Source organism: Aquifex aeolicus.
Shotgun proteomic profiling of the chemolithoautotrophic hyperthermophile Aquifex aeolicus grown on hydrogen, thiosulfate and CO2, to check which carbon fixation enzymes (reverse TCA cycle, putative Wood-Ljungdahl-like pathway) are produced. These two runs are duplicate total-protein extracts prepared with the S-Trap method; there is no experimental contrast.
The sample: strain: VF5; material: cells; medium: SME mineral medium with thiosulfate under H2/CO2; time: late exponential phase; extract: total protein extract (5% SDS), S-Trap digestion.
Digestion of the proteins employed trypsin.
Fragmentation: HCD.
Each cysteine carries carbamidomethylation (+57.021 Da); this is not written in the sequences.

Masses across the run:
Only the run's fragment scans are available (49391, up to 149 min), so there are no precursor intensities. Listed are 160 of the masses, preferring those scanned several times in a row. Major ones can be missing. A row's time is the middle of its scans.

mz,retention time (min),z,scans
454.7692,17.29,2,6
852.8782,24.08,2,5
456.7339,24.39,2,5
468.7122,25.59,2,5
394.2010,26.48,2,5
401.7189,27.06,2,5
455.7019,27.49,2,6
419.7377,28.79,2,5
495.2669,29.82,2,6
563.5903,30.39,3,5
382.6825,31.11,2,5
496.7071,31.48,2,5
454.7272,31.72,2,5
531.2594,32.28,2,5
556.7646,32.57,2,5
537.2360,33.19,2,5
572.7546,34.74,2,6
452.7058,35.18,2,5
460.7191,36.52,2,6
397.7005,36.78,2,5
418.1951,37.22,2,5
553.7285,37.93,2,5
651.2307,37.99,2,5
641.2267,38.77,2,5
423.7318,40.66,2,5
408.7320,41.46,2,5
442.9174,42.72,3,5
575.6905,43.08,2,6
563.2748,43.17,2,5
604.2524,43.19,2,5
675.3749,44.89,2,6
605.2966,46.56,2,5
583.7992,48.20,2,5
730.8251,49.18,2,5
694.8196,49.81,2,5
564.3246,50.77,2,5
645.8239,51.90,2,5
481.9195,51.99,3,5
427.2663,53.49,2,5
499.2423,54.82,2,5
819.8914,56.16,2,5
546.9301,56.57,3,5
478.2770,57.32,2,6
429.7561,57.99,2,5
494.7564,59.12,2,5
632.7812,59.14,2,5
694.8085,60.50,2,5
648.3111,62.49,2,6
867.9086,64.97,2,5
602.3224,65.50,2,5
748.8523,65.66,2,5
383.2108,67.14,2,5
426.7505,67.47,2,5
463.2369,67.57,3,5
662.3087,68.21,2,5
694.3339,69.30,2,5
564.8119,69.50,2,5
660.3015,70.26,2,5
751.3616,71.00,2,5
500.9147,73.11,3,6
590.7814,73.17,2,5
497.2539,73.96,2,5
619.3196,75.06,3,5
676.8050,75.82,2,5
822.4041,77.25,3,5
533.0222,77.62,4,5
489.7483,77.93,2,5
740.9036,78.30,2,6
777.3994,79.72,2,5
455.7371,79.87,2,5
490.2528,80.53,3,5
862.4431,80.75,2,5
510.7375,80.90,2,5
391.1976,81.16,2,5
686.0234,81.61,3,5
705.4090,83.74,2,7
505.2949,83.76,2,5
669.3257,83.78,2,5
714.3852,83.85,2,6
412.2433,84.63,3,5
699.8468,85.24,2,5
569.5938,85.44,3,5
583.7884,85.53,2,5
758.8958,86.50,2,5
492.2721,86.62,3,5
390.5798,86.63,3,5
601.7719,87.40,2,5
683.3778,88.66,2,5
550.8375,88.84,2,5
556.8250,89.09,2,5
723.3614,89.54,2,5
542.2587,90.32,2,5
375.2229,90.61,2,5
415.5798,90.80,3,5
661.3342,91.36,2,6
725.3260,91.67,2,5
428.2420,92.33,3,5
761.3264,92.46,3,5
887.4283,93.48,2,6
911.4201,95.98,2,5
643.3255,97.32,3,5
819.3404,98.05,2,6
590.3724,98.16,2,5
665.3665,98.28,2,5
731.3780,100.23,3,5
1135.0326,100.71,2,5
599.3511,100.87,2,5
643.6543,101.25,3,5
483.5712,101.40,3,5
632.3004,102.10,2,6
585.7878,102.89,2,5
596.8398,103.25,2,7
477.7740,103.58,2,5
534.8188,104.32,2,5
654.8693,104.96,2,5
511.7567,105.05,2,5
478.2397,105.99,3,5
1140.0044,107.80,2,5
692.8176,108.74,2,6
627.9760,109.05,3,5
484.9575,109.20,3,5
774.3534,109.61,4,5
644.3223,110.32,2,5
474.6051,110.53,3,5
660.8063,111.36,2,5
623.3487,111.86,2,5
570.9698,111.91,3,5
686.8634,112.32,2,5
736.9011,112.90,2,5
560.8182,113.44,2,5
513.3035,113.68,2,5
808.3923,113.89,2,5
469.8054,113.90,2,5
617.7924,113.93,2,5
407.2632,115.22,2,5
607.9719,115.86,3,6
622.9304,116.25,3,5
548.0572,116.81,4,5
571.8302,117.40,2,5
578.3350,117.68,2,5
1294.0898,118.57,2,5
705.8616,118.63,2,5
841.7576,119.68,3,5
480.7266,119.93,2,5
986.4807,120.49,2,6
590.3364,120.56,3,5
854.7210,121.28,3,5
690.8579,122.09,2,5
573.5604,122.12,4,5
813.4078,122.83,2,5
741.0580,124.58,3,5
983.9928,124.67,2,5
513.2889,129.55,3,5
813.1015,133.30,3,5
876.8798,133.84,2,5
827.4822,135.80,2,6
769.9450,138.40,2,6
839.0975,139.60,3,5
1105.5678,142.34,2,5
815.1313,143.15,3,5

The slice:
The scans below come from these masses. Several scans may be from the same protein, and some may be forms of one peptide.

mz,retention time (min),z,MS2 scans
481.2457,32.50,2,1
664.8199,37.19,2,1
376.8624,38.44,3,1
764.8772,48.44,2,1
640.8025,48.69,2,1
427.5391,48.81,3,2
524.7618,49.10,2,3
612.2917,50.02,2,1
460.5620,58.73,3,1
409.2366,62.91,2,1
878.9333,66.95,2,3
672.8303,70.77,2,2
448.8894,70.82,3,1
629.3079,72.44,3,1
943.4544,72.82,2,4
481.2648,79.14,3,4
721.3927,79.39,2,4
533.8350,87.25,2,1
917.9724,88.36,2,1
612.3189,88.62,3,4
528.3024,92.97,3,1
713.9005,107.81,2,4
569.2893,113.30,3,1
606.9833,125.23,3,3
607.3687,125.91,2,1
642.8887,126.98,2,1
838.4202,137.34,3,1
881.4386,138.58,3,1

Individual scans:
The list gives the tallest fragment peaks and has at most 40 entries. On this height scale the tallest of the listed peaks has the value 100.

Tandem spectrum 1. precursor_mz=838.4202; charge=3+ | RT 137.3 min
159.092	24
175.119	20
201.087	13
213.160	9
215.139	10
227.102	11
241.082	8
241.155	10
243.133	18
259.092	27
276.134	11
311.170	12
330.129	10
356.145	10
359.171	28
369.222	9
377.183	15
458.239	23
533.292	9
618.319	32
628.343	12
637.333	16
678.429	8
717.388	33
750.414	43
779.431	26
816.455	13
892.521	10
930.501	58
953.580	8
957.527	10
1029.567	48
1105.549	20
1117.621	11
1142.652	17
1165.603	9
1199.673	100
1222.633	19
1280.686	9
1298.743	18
Ranking:
* LSEHGLIPEEWGGDTIFVDISAK [probable]
Labelled peaks: {"imm W": 159.09, "internal PEE": 356.15, "y5": 533.29, "b6": 637.33, "b7": 750.41, "y7": 779.43, "y8": 892.52, "b10": 1105.55, "y11": 1165.60, "y12": 1222.63}

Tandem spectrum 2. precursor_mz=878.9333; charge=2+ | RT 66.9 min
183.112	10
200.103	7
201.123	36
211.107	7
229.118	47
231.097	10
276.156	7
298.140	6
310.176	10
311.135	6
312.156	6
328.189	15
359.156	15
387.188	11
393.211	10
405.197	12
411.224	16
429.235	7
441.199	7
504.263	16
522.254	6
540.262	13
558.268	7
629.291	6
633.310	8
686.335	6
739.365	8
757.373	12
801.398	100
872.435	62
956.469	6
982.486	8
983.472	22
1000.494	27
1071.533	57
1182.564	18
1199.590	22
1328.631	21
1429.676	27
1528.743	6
Ranking:
* EVVTEQAQAPAEVEEK [confident]
Labelled peaks: {"internal QA": 200.10, "a2": 201.12, "b2-18": 211.11, "b2": 229.12, "internal TE": 231.10, "y2": 276.16, "internal PAE": 298.14, "b3-18": 310.18, "b3": 328.19, "internal TEQ": 359.16, "y3-18": 387.19, "y3": 405.20, "b4-18": 411.22, "b4": 429.24, "y4": 504.26, "b5-18": 540.26, "y5": 633.31, "b6": 686.34, "b7-18": 739.37, "b7": 757.37, "y7": 801.40, "y8": 872.44, "b9": 956.47, "y9-18": 982.49, "y9-17": 983.47, "y9": 1000.49, "y10": 1071.53, "y11-17": 1182.56, "y11": 1199.59, "y12": 1328.63, "y13": 1429.68, "y14": 1528.74}

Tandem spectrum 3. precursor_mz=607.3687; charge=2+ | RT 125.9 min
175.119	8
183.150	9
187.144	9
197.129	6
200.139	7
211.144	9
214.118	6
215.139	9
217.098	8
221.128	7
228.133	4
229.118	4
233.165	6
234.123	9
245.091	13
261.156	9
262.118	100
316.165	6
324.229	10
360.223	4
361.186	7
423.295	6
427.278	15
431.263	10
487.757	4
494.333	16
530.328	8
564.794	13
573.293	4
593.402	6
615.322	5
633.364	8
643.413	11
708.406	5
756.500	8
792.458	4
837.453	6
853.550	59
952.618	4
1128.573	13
Ranking:
* FNVPIIVAVNK [confident]
Labelled peaks: {"internal PI-28": 183.15, "internal VP": 197.13, "internal PI": 211.14, "internal NV": 214.12, "a2": 234.12, "b2-17": 245.09, "y2": 261.16, "b2": 262.12, "internal PII": 324.23, "y3": 360.22, "b3": 361.19, "internal VPII": 423.30, "y8^2": 427.28, "y4": 431.26, "internal PIIVA": 494.33, "y5": 530.33, "internal PIIVAV": 593.40, "y6": 643.41, "y7": 756.50, "y8": 853.55, "y9": 952.62}

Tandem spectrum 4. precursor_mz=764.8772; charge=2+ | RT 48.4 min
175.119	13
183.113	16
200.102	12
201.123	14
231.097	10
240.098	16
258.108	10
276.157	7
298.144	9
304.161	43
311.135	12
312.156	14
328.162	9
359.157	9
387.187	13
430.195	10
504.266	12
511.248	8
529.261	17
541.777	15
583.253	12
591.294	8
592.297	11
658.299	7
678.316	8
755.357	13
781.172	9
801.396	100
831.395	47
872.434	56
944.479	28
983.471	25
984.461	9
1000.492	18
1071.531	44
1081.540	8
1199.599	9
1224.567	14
Against scan 2, this peptide measures about 228.11 Da lighter. The peaks in common include that scan's y2, y4, y7, y8, y9 and y10. Moved by the same mass: that scan's b4 to 201.12 (b2 here), b7 to 529.26 (b5 here).
Ranking:
* VTEQAQAPAEVEEK [confident]
Labelled peaks: {"b2-18": 183.11, "internal QA": 200.10, "b2": 201.12, "internal TE": 231.10, "internal EQ-18": 240.10, "internal EQ": 258.11, "y2": 276.16, "b3-18": 312.16, "internal QAQ": 328.16, "internal TEQ": 359.16, "y3-18": 387.19, "internal TEQA": 430.20, "y4": 504.27, "b5-18": 511.25, "b5": 529.26, "y11-18^2": 591.29, "y7": 801.40, "y8": 872.43, "y9-17": 983.47, "y9": 1000.49, "y10": 1071.53}

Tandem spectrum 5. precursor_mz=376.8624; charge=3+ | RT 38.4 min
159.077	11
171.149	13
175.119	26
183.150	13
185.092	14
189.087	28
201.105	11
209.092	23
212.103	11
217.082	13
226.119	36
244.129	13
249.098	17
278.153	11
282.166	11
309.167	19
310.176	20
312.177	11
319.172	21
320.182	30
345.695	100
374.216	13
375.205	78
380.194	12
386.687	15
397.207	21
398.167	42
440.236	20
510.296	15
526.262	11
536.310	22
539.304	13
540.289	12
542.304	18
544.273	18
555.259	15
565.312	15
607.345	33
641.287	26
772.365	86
Ranking:
* IDKPNADPMK [probable]
Labelled peaks: {"y2": 278.15, "y3": 375.21, "y7^2": 386.69, "internal PNAD": 398.17, "y7": 772.37}

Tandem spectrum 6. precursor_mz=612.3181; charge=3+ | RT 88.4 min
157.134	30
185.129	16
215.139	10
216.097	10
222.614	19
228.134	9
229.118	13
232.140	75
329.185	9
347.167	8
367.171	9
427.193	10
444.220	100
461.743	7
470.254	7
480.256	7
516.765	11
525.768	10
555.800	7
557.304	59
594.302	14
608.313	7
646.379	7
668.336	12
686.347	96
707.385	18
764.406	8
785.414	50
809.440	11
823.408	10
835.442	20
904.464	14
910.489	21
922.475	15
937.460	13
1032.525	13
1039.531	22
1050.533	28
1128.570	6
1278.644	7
Ranking:
* GGITQHIGASQVELPDGR [confident]
Labelled peaks: {"internal IT": 215.14, "internal SQ": 216.10, "y4^2": 222.61, "b3": 228.13, "internal VE": 229.12, "y2": 232.14, "b4": 329.19, "y3": 347.17, "internal TQH": 367.17, "y4-17": 427.19, "y4": 444.22, "b10^2": 461.74, "internal ITQH": 480.26, "b11-18^2": 516.77, "b11^2": 525.77, "y5": 557.30, "b6": 594.30, "y6-18": 668.34, "y6": 686.35, "b7": 707.39, "b8": 764.41, "y7": 785.41, "b9": 835.44, "b10-18": 904.46, "b10": 922.48, "b11-18": 1032.53, "b11": 1050.53, "y11": 1128.57, "b13": 1278.64}

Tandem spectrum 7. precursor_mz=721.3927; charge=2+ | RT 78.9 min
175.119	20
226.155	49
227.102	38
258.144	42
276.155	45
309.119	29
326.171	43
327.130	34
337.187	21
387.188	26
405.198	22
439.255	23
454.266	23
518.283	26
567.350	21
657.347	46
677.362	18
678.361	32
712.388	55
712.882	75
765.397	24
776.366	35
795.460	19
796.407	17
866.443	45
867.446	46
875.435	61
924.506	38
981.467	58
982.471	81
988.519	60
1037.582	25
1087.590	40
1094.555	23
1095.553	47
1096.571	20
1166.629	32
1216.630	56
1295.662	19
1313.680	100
Ranking:
* KPEVIVEEIEEK [confident]
Labelled peaks: {"b2": 226.16, "internal PE": 227.10, "y2-18": 258.14, "y2": 276.16, "internal PEV": 326.17, "b3-18": 337.19, "y3-18": 387.19, "y3": 405.20, "internal PEVI": 439.26, "b4": 454.27, "y4": 518.28, "b5": 567.35, "y11^2": 657.35, "precursor-18^2": 712.39, "precursor-17^2": 712.88, "y6": 776.37, "b7": 795.46, "y7": 875.44, "b8": 924.51, "y8": 988.52, "b9": 1037.58, "y9": 1087.59, "b10": 1166.63, "y10": 1216.63, "b11": 1295.66, "y11": 1313.68}

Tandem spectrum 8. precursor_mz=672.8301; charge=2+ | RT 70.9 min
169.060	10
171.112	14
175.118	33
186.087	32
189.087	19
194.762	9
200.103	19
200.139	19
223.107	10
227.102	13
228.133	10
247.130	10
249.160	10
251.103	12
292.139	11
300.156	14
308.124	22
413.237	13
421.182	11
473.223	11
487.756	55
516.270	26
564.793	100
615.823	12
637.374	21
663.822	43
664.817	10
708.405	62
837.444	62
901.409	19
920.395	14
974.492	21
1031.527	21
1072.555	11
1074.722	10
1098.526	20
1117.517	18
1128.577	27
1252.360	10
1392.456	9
Ranking:
* DTPGHEAFTTLR [confident]
Labelled peaks: {"y1": 175.12, "a2": 189.09, "internal PGH": 292.14, "internal PGHE": 421.18, "y8^2": 487.76, "y9^2": 516.27, "y10^2": 564.79, "y5": 637.37, "precursor-18^2": 663.82, "y6": 708.41, "y7": 837.44, "y8": 974.49, "y9": 1031.53, "y10": 1128.58}

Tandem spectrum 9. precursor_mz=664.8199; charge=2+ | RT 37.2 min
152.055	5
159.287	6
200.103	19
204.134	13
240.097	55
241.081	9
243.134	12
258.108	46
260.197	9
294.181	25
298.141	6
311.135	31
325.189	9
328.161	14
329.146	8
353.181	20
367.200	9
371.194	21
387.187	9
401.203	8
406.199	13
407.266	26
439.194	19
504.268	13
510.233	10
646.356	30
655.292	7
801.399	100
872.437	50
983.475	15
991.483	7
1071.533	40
Compared with scan 4, this peptide measures about 200.11 Da lighter. Recurring here: scan 4's y4, y7, y8 and y10. Moved by the same mass: that scan's b5 to 329.15 (b3 here).
Ranking:
* EQAQAPAEVEEK [probable]
Labelled peaks: {"internal QA": 200.10, "b2-18": 240.10, "b2-17": 241.08, "b2": 258.11, "internal PAE": 298.14, "b3-18": 311.14, "internal QAQ": 328.16, "b3": 329.15, "y3-18": 387.19, "y7^2": 401.20, "b4-18": 439.19, "y4": 504.27, "b5-18": 510.23, "internal PAEVEE": 655.29, "y7": 801.40, "y8": 872.44, "y9-17": 983.48, "y10": 1071.53}

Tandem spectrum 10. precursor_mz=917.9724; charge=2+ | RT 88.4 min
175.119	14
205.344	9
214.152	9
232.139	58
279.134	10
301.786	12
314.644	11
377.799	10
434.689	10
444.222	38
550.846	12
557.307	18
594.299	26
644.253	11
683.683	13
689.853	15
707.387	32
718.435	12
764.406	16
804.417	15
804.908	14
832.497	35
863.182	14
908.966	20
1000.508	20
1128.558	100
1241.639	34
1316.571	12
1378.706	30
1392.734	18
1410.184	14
The same neutral mass as scan 6, at another charge and at about the same time. Recurring here: scan 6's b6, b7, b8, y2, y4, y5 and y11.
Ranking:
* GGITQHIGASQVELPDGR [confident]
Labelled peaks: {"y1": 175.12, "y2": 232.14, "y4": 444.22, "y5": 557.31, "b6": 594.30, "y13^2": 689.85, "b7": 707.39, "b8": 764.41, "y15^2": 804.42, "precursor-18^2": 908.97, "y9": 1000.51, "y11": 1128.56, "y12": 1241.64, "y13": 1378.71}

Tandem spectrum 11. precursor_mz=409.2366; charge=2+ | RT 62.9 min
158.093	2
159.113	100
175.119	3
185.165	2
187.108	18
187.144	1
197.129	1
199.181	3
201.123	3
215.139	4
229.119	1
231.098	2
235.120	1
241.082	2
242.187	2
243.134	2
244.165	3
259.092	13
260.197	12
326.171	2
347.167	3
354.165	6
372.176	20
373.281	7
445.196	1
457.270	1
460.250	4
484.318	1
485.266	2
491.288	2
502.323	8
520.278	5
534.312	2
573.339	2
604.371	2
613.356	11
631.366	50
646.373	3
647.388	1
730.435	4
Ranking:
* SVEELIK [probable]
Labelled peaks: {"a2": 159.11, "b2": 187.11, "internal VE-28": 201.12, "internal EL-28": 215.14, "internal VE": 229.12, "internal EE-28": 231.10, "internal EE-18": 241.08, "y2-18": 242.19, "internal EL": 243.13, "internal EE": 259.09, "y2": 260.20, "internal EEL-18": 354.17, "internal EEL": 372.18, "y3": 373.28, "b4": 445.20, "y4-18": 484.32, "y4": 502.32, "y5-18": 613.36, "y5": 631.37, "y6": 730.44}

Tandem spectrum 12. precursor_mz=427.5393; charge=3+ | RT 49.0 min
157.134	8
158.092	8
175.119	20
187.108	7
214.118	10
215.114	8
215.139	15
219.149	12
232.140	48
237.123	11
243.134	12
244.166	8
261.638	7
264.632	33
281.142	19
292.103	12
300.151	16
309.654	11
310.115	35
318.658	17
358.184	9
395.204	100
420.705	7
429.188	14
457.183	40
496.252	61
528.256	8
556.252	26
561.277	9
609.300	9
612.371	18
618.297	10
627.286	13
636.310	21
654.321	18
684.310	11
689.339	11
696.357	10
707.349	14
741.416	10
Ranking:
* GDHFVAGTTYGR [confident]
Labelled peaks: {"y1-17": 158.09, "y1": 175.12, "y2-17": 215.11, "y2": 232.14, "b3-18": 292.10, "b3": 310.12, "y6-18^2": 318.66, "y3": 395.20, "a4": 429.19, "b4": 457.18, "y4": 496.25, "a5": 528.26, "b5": 556.25, "b6": 627.29, "y6-18": 636.31, "y6": 654.32, "b7": 684.31, "y7-18": 707.35}

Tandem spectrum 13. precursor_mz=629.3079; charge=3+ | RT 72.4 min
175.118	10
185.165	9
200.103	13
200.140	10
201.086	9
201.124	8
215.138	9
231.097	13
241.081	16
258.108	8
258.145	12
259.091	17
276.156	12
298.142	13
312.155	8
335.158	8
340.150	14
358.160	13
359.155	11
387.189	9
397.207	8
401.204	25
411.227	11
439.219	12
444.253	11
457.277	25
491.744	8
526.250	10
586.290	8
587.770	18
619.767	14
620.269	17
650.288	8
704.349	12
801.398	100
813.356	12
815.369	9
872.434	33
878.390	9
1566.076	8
Against scan 2, this peptide measures about 129.05 Da heavier. The peaks in common include scan 2's y2, y7 and y8. Moved by the same mass: scan 2's b2 to 358.16 (b3 here), b6 to 815.37 (b7 here).
Ranking:
* EEVVTEQAQAPAEVEEK [probable]
Labelled peaks: {"internal QA": 200.10, "internal AE": 201.09, "internal VT": 201.12, "a2": 231.10, "b2-18": 241.08, "internal EQ": 258.11, "y2-18": 258.15, "b2": 259.09, "y2": 276.16, "internal PAE": 298.14, "b3-18": 340.15, "b3": 358.16, "internal TEQ": 359.16, "y3-18": 387.19, "internal PAEV": 397.21, "y7^2": 401.20, "b4-18": 439.22, "y9-18^2": 491.74, "internal PAEVE": 526.25, "y16^3": 586.29, "y6": 704.35, "y7": 801.40, "b7": 815.37, "y8": 872.43}

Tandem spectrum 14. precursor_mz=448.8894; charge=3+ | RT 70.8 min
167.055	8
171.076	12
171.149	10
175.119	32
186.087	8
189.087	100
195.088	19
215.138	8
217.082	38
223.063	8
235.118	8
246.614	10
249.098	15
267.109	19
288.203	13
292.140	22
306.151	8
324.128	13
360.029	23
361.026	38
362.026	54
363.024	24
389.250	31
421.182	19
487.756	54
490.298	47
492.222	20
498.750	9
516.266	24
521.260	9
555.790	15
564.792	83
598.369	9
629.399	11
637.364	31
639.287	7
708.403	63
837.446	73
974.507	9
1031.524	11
The same neutral mass as scan 8, in a different charge state and at about the same time. Shared peaks include scan 8's y5, y6, y7, y8, y8^2, y9, y9^2 and y10^2.
Ranking:
* DTPGHEAFTTLR [confident]
Labelled peaks: {"y1": 175.12, "a2": 189.09, "internal GH": 195.09, "internal TL": 215.14, "b2": 217.08, "internal HE-18": 249.10, "internal HE": 267.11, "y2": 288.20, "internal PGH": 292.14, "internal GHE": 324.13, "y3": 389.25, "internal PGHE": 421.18, "y8^2": 487.76, "y4": 490.30, "internal PGHEA": 492.22, "y9^2": 516.27, "y10-18^2": 555.79, "y10^2": 564.79, "y5": 637.36, "internal PGHEAF": 639.29, "y6": 708.40, "y7": 837.45, "y8": 974.51, "y9": 1031.52}

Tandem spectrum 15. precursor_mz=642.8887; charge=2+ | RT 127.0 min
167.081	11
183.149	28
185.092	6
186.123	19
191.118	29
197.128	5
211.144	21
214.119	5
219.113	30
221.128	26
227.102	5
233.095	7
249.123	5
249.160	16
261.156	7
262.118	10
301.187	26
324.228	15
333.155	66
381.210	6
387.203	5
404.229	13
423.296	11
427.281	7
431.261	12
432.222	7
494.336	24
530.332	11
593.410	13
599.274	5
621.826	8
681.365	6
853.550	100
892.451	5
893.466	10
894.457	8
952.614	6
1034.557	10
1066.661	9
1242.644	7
Relative to scan 3, the neutral mass is about 71.04 Da heavier. Shared peaks include scan 3's y2, y4, y5, y8, y8^2 and y9. Moved by the same mass: that scan's b2 to 333.16 (b3 here), b3 to 432.22 (b4 here).
Ranking:
* AFNVPIIVAVNK [confident]
Labelled peaks: {"internal PI-28": 183.15, "internal NV-28": 186.12, "a2": 191.12, "internal VP": 197.13, "internal PI": 211.14, "internal NV": 214.12, "b2": 219.11, "y2": 261.16, "internal FN": 262.12, "internal PII": 324.23, "b3": 333.16, "a4": 404.23, "internal VPII": 423.30, "y8^2": 427.28, "y4": 431.26, "b4": 432.22, "internal PIIVA": 494.34, "y5": 530.33, "y8": 853.55, "y9": 952.61, "y10": 1066.66}

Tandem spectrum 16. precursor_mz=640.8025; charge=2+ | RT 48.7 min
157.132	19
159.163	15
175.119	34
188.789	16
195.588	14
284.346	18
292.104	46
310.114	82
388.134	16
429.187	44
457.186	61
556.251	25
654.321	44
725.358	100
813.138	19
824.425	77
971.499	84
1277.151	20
The same neutral mass as scan 12, in a different charge state and at about the same time. The peaks in common include that scan's b3, b4, b5, y1 and y6.
Ranking:
* GDHFVAGTTYGR [probable]
Labelled peaks: {"y1": 175.12, "b3-18": 292.10, "b3": 310.11, "a4": 429.19, "b4": 457.19, "b5": 556.25, "y6": 654.32, "y7": 725.36, "y8": 824.43, "y9": 971.50}

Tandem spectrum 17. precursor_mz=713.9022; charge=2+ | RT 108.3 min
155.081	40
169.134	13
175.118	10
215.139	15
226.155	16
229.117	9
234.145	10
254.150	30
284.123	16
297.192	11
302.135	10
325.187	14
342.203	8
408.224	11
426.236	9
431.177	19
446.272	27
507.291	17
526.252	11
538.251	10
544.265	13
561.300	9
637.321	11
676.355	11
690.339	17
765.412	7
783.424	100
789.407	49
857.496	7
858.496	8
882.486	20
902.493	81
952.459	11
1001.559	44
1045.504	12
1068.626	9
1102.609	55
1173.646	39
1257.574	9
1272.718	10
Ranking:
* GPVATVIVEDGTLR [probable]
Labelled peaks: {"b2": 155.08, "y1": 175.12, "internal TL": 215.14, "a3": 226.16, "internal VE": 229.12, "b3": 254.15, "a4": 297.19, "b4": 325.19, "internal IVE": 342.20, "b5-18": 408.22, "b5": 426.24, "y4": 446.27, "b6-18": 507.29, "y5-17": 544.27, "y5": 561.30, "y6": 690.34, "y7": 789.41, "y8": 902.49, "y9": 1001.56, "y10": 1102.61, "y11": 1173.65, "y12": 1272.72}

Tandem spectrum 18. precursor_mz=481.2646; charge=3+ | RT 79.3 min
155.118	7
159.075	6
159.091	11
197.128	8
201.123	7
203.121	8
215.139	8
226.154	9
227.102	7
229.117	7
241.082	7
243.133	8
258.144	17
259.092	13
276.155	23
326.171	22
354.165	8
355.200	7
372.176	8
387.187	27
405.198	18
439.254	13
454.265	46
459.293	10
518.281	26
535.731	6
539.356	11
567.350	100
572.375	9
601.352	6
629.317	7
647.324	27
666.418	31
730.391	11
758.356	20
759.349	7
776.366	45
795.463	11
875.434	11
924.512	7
The same neutral mass as scan 7, in a different charge state and at about the same time. Recurring here: scan 7's b4, b5, b7, y2, y3, y4, y6 and y7.
Ranking:
* KPEVIVEEIEEK [confident]
Labelled peaks: {"internal EV-28": 201.12, "internal EI-28": 215.14, "b2": 226.15, "internal PE": 227.10, "internal EV": 229.12, "internal EE-18": 241.08, "internal EI": 243.13, "y2-18": 258.14, "internal EE": 259.09, "y2": 276.16, "internal PEV": 326.17, "internal EEI-18": 354.17, "b3": 355.20, "internal EEI": 372.18, "y3-18": 387.19, "y3": 405.20, "internal PEVI": 439.25, "b4": 454.27, "y4": 518.28, "a5": 539.36, "b5": 567.35, "y5-18": 629.32, "y5": 647.32, "b6": 666.42, "y6-18": 758.36, "y6": 776.37, "b7": 795.46, "y7": 875.43}

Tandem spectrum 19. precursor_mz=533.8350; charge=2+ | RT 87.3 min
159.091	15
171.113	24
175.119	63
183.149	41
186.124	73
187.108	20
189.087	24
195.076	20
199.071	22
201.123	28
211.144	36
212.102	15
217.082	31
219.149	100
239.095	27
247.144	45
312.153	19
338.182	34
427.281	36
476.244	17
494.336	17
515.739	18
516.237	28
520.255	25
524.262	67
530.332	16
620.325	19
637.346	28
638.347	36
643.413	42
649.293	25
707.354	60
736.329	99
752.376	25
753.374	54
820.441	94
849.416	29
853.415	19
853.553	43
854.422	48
Relative to scan 3, this peptide measures about 147.07 Da lighter. Recurring here: that scan's y5, y6, y8 and y8^2.
Ranking:
* NVPIIVAVNK [likely]
Labelled peaks: {"a2": 186.12, "y8^2": 427.28, "y5": 530.33, "y6": 643.41, "y8": 853.55}

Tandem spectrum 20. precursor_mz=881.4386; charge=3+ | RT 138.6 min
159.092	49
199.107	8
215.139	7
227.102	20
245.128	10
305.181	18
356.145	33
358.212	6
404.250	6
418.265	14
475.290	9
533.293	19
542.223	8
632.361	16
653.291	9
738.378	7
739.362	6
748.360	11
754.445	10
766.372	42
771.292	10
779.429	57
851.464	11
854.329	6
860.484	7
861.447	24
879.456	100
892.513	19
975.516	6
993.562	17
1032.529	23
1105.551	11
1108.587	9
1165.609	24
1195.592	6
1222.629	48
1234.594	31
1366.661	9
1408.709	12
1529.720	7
Compared with scan 1, this peptide measures about 129.06 Da heavier. Recurring here: scan 1's y5, y7, y8, y11 and y12. Moved by the same mass: that scan's b6 to 766.37 (b7 here), b7 to 879.46 (b8 here), b10 to 1234.59 (b11 here).
Ranking:
* ELSEHGLIPEEWGGDTIFVDISAK [confident]
Labelled peaks: {"imm W": 159.09, "internal PE-28": 199.11, "a2": 215.14, "internal PE": 227.10, "y3": 305.18, "internal PEE": 356.15, "y4": 418.27, "y5": 533.29, "internal PEEW": 542.22, "y6": 632.36, "b6": 653.29, "a7": 738.38, "b7-18": 748.36, "b7": 766.37, "y7": 779.43, "a8": 851.46, "b8-18": 861.45, "b8": 879.46, "y8": 892.51, "y9": 993.56, "b10": 1105.55, "y10": 1108.59, "y11": 1165.61, "y12": 1222.63, "b11": 1234.59, "y13": 1408.71}
Probably co-isolated: LALSQAAVPFIYGNYGDTNAVASGLK/3 at m/z 880.79, with y4 404.25, y5 475.29, b8 754.45, y9 860.48, y10 975.52, y11 1032.53, y12 1195.59, y14 1366.66, y15 1529.72

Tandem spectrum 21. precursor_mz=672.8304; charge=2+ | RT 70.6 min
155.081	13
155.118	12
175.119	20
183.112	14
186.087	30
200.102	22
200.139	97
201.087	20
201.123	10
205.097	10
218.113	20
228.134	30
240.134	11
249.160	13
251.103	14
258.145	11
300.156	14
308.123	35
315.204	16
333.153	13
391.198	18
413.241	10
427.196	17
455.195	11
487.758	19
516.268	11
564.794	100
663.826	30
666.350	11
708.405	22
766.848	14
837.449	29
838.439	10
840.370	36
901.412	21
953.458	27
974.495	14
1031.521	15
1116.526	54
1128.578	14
The same neutral mass as scan 14, in a different charge state and at about the same time. The peaks in common include that scan's y1, y6, y7, y8, y8^2, y9, y9^2 and y10^2.
Ranking:
* DTPGHEAFTTLR [confident]
Labelled peaks: {"y1": 175.12, "y8^2": 487.76, "y9^2": 516.27, "y10^2": 564.79, "precursor-18^2": 663.83, "y6": 708.41, "y7": 837.45, "y8": 974.50, "y9": 1031.52, "y10": 1128.58}

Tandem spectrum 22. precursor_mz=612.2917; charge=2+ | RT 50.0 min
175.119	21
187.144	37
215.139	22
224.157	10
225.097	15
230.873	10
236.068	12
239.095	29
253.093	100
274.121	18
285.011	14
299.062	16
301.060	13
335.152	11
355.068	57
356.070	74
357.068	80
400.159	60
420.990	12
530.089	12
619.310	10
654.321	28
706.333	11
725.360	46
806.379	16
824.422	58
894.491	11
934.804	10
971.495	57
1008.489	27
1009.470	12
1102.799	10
Compared with scan 16, the neutral mass is about 57.02 Da lighter. The peaks in common include scan 16's y1, y6, y7, y8 and y9. Shifted by that mass: scan 16's b3 to 253.09 (b2 here), b4 to 400.16 (b3 here).
Ranking:
* DHFVAGTTYGR [confident]
Labelled peaks: {"y1": 175.12, "a2": 225.10, "b2": 253.09, "b3": 400.16, "y6": 654.32, "y7": 725.36, "y8": 824.42, "y9": 971.50}

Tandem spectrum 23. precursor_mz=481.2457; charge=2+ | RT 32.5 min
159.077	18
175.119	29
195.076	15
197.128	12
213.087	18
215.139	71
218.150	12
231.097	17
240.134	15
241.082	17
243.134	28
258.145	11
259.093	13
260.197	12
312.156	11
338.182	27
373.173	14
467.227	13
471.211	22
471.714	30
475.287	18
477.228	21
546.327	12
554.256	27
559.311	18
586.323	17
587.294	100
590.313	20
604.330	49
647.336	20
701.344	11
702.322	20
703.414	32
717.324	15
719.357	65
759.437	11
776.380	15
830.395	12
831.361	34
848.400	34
Ranking:
* LEELSNEK [confident]
Labelled peaks: {"a2": 215.14, "b2": 243.13, "y2-18": 258.15, "y3-17": 373.17, "y4": 477.23, "y5": 590.31, "y6-18": 701.34, "y6": 719.36, "y7-18": 830.40, "y7": 848.40}

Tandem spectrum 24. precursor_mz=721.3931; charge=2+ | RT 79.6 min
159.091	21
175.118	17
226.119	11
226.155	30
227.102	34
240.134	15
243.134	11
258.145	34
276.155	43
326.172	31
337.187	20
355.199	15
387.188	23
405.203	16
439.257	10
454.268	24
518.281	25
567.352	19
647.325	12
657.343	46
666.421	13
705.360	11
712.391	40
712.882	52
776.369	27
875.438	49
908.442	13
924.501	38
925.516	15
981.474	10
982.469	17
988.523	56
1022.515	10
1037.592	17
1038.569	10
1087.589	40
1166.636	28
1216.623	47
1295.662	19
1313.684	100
Same neutral mass as scan 18, at another charge and at about the same time. Shared peaks include that scan's b5, b6, y2, y3, y4, y5, y6 and y7.
Ranking:
* KPEVIVEEIEEK [confident]
Labelled peaks: {"b2": 226.16, "internal PE": 227.10, "internal EI": 243.13, "y2-18": 258.15, "y2": 276.16, "internal PEV": 326.17, "b3-18": 337.19, "b3": 355.20, "y3-18": 387.19, "y3": 405.20, "internal PEVI": 439.26, "b4": 454.27, "y4": 518.28, "b5": 567.35, "y5": 647.33, "y11^2": 657.34, "b6": 666.42, "precursor-18^2": 712.39, "precursor-17^2": 712.88, "y6": 776.37, "y7": 875.44, "b8": 924.50, "y8": 988.52, "b9": 1037.59, "y9": 1087.59, "b10": 1166.64, "y10": 1216.62, "b11": 1295.66, "y11": 1313.68}

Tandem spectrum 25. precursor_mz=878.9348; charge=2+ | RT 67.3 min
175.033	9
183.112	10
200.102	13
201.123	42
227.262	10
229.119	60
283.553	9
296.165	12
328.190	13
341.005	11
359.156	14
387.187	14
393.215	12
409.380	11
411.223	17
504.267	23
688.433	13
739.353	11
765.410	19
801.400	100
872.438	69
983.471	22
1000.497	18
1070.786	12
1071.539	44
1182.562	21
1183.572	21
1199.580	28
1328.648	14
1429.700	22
The same precursor as scan 2 and at about the same time. The peaks in common include that scan's y4, y7, y8, y9, y10, y11, y12 and y13.
Ranking:
* EVVTEQAQAPAEVEEK [confident]
Labelled peaks: {"internal QA": 200.10, "a2": 201.12, "b2": 229.12, "b3": 328.19, "internal TEQ": 359.16, "y3-18": 387.19, "b4-18": 411.22, "y4": 504.27, "b7-18": 739.35, "y7": 801.40, "y8": 872.44, "y9-17": 983.47, "y9": 1000.50, "y10": 1071.54, "y11-17": 1182.56, "y11-17 13C": 1183.57, "y11": 1199.58, "y12": 1328.65, "y13": 1429.70}

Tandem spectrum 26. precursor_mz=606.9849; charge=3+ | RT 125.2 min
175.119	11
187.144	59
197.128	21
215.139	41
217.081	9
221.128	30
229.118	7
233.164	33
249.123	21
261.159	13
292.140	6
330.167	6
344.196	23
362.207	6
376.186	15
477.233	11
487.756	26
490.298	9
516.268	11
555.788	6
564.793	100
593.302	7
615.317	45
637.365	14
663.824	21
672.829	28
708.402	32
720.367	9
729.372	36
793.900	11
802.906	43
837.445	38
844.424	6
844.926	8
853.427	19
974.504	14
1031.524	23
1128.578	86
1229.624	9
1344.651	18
Compared with scan 14, this peptide measures about 474.29 Da heavier. Recurring here: that scan's y5, y6, y7, y8, y8^2, y9, y9^2 and y10^2.
Ranking:
* ITFLDTPGHEAFTTLR [confident]
Labelled peaks: {"y1": 175.12, "a2": 187.14, "b2-18": 197.13, "b2": 215.14, "internal DT": 217.08, "internal TF-28": 221.13, "internal LD": 229.12, "internal FL-28": 233.16, "internal TF": 249.12, "internal FL": 261.16, "internal PGH": 292.14, "internal LDT": 330.17, "b3-18": 344.20, "b3": 362.21, "internal FLD": 376.19, "internal TFLD": 477.23, "y8^2": 487.76, "y4": 490.30, "y9^2": 516.27, "y10-18^2": 555.79, "y10^2": 564.79, "y11^2": 615.32, "y5": 637.37, "y12-18^2": 663.82, "y12^2": 672.83, "y6": 708.40, "y13-18^2": 720.37, "y13^2": 729.37, "y14-18^2": 793.90, "y14^2": 802.91, "y7": 837.45, "y15-18^2": 844.42, "y15-18^2 13C": 844.93, "y15^2": 853.43, "y8": 974.50, "y9": 1031.52, "y10": 1128.58, "y11": 1229.62, "y12": 1344.65}

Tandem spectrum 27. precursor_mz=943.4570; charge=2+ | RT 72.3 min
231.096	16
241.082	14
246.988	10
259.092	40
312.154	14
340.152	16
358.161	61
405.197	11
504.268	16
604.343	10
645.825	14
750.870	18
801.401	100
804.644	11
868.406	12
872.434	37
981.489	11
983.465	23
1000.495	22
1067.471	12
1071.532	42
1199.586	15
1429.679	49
Same neutral mass as scan 13, at another charge and at about the same time. The peaks in common include scan 13's b2, b3, y7 and y8.
Ranking:
* EEVVTEQAQAPAEVEEK [confident]
Labelled peaks: {"a2": 231.10, "b2-18": 241.08, "b2": 259.09, "b3-18": 340.15, "b3": 358.16, "y3": 405.20, "y4": 504.27, "y7": 801.40, "b8-18": 868.41, "y8": 872.43, "y9-17": 983.47, "y9": 1000.50, "y10": 1071.53, "y11": 1199.59, "y13": 1429.68}

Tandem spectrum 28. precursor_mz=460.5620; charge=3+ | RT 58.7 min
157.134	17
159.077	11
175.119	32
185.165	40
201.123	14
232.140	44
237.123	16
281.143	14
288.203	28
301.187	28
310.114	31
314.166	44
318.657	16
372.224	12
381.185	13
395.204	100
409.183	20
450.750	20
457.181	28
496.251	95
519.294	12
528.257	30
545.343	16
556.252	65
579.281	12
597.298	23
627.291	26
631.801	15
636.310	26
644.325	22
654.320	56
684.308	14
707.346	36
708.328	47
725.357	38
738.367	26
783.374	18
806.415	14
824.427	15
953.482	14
Against scan 12, this peptide measures about 99.07 Da heavier. The peaks in common include that scan's y1, y2, y3, y4 and y6. Shifted by that mass: that scan's b3 to 409.18 (b4 here), b4 to 556.25 (b5 here), b7 to 783.37 (b8 here).
Ranking:
* VGDHFVAGTTYGR [confident]
Labelled peaks: {"internal GT": 159.08, "y1": 175.12, "y2": 232.14, "internal GDH": 310.11, "y6-18^2": 318.66, "a4": 381.19, "y3": 395.20, "b4": 409.18, "internal GDHF": 457.18, "y4": 496.25, "a5": 528.26, "b5": 556.25, "y5": 597.30, "y12-18^2": 631.80, "y6-18": 636.31, "y6": 654.32, "y7-18": 707.35, "y7-17": 708.33, "y7": 725.36, "b8": 783.37, "y8-18": 806.42, "y8": 824.43, "y9-18": 953.48}

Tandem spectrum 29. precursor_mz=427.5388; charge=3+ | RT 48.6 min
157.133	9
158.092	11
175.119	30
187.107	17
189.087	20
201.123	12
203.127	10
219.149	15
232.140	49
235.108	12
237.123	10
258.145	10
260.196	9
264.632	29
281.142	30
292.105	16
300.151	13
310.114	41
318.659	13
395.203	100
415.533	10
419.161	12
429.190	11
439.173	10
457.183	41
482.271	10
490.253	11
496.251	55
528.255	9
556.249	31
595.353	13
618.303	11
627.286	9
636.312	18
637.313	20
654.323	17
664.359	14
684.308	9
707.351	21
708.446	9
Same precursor as scan 12 and at about the same time. Recurring here: that scan's b5, b6, b7, y1, y2, y3, y4 and y6.
Ranking:
* GDHFVAGTTYGR [confident]
Labelled peaks: {"y1-17": 158.09, "y1": 175.12, "y2": 232.14, "b3-18": 292.11, "b3": 310.11, "y6-18^2": 318.66, "y3": 395.20, "a4": 429.19, "b4-18": 439.17, "b4": 457.18, "y4": 496.25, "a5": 528.26, "b5": 556.25, "b6": 627.29, "y6-18": 636.31, "y6": 654.32, "b7": 684.31, "y7-18": 707.35}

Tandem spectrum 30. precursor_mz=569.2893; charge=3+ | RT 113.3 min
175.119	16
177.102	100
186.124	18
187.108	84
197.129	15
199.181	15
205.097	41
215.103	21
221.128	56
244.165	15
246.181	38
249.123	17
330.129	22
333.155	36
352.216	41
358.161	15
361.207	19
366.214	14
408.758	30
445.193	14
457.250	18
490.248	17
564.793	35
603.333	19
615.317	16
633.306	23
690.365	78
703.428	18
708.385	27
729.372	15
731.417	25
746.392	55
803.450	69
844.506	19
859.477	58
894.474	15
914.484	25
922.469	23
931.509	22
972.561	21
Against scan 26, this peptide measures about 113.09 Da lighter. Recurring here: that scan's y1, y10^2, y11^2 and y13^2. Moved by the same mass: scan 26's b3 to 249.12 (b2 here).
Ranking:
* TFLDTPGHEAFTTLR [possible]
Labelled peaks: {"y1": 175.12, "y3-18^2": 186.12, "a2": 221.13, "b2": 249.12, "y10^2": 564.79, "y11^2": 615.32, "y13^2": 729.37}

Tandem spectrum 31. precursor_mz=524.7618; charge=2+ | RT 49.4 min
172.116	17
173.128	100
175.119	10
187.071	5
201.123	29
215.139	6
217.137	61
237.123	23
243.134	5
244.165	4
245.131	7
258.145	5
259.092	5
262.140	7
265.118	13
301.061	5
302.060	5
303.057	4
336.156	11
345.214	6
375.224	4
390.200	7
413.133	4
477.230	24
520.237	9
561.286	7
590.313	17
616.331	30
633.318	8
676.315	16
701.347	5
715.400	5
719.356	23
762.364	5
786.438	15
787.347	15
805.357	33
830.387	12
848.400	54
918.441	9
Against scan 23, the neutral mass is about 87.03 Da heavier. Shared peaks include that scan's y4, y5, y6 and y7.
Ranking:
* SLEELSNEK [confident]
Labelled peaks: {"a2": 173.13, "b2": 201.12, "internal LE-28": 215.14, "internal LE": 243.13, "y2-18": 258.15, "internal EE": 259.09, "y3": 390.20, "y4": 477.23, "y5": 590.31, "y6-18": 701.35, "y6": 719.36, "y7-18": 830.39, "y7": 848.40}

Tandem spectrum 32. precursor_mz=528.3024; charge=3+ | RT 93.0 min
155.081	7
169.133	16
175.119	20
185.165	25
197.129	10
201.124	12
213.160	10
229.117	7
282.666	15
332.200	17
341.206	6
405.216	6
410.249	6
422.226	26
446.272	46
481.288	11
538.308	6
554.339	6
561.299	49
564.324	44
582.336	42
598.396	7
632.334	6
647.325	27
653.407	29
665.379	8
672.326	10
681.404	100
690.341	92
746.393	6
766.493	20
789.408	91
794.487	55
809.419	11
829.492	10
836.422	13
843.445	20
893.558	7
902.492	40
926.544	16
Compared with scan 17, the neutral mass is about 156.10 Da heavier. Recurring here: that scan's y1, y4, y5, y6, y7 and y8. Moved by the same mass: that scan's b3 to 410.25 (b4 here), b4 to 481.29 (b5 here), b5 to 582.34 (b6 here).
Ranking:
* RGPVATVIVEDGTLR [confident]
Labelled peaks: {"internal GP": 155.08, "internal PV-28": 169.13, "y1": 175.12, "internal VI-28": 185.17, "internal PV": 197.13, "internal TV": 201.12, "internal VI": 213.16, "internal VE": 229.12, "b6-18^2": 282.67, "b7-18^2": 332.20, "b7^2": 341.21, "b4": 410.25, "y4": 446.27, "b5": 481.29, "a6": 554.34, "y5": 561.30, "b6-18": 564.32, "b6": 582.34, "a7": 653.41, "y6-18": 672.33, "b7": 681.40, "y6": 690.34, "a8": 766.49, "y7": 789.41, "b8": 794.49, "b9": 893.56, "y8": 902.49}

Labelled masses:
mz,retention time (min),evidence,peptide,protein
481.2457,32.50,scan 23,LEELSNEK,infB
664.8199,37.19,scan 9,EQAQAPAEVEEK,infB
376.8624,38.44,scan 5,IDKPNADPMK,infB
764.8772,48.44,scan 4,VTEQAQAPAEVEEK,infB
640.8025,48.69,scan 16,GDHFVAGTTYGR,infB
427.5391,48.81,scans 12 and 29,GDHFVAGTTYGR,infB
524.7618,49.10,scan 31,SLEELSNEK,infB
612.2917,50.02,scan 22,DHFVAGTTYGR,infB
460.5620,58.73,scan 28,VGDHFVAGTTYGR,infB
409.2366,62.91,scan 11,SVEELIK,infB (or a close relative)
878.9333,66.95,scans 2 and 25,EVVTEQAQAPAEVEEK,infB
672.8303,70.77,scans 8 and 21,DTPGHEAFTTLR,infB
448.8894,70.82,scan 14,DTPGHEAFTTLR,infB
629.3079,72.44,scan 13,EEVVTEQAQAPAEVEEK,infB
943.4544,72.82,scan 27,EEVVTEQAQAPAEVEEK,infB
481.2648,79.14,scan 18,KPEVIVEEIEEK,infB
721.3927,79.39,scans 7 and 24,KPEVIVEEIEEK,infB
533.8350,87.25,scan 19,NVPIIVAVNK (uncertain),"infB, if the peptide is right"
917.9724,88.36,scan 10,GGITQHIGASQVELPDGR,infB
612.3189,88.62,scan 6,GGITQHIGASQVELPDGR,infB
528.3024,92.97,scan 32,RGPVATVIVEDGTLR,infB
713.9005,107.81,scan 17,GPVATVIVEDGTLR,infB
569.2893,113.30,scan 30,TFLDTPGHEAFTTLR (uncertain),"infB, if the peptide is right"
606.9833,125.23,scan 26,ITFLDTPGHEAFTTLR,infB
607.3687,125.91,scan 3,FNVPIIVAVNK,infB
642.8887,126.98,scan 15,AFNVPIIVAVNK,infB
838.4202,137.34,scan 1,LSEHGLIPEEWGGDTIFVDISAK,infB
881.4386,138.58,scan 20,ELSEHGLIPEEWGGDTIFVDISAK,infB

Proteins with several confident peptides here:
- Scans 1, 2, 3, 4, 5, 6, 7, 8, 9, 10, 11, 12, 13, 14, 15, 16, 17, 18, 20, 21, 22, 23, 24, 25, 26, 27, 28, 29, 31 and 32: 21 peptides of Translation initiation factor IF-2 (infB, O67825). These scans cover residues 66-82, 101-112, 127-133, 339-356, 358-373, 406-427, 431-454, 496-523 and 623-631 of its 805 residues. 1 of the peptides could also come from a close relative. Scans 19 and 30 may belong here too.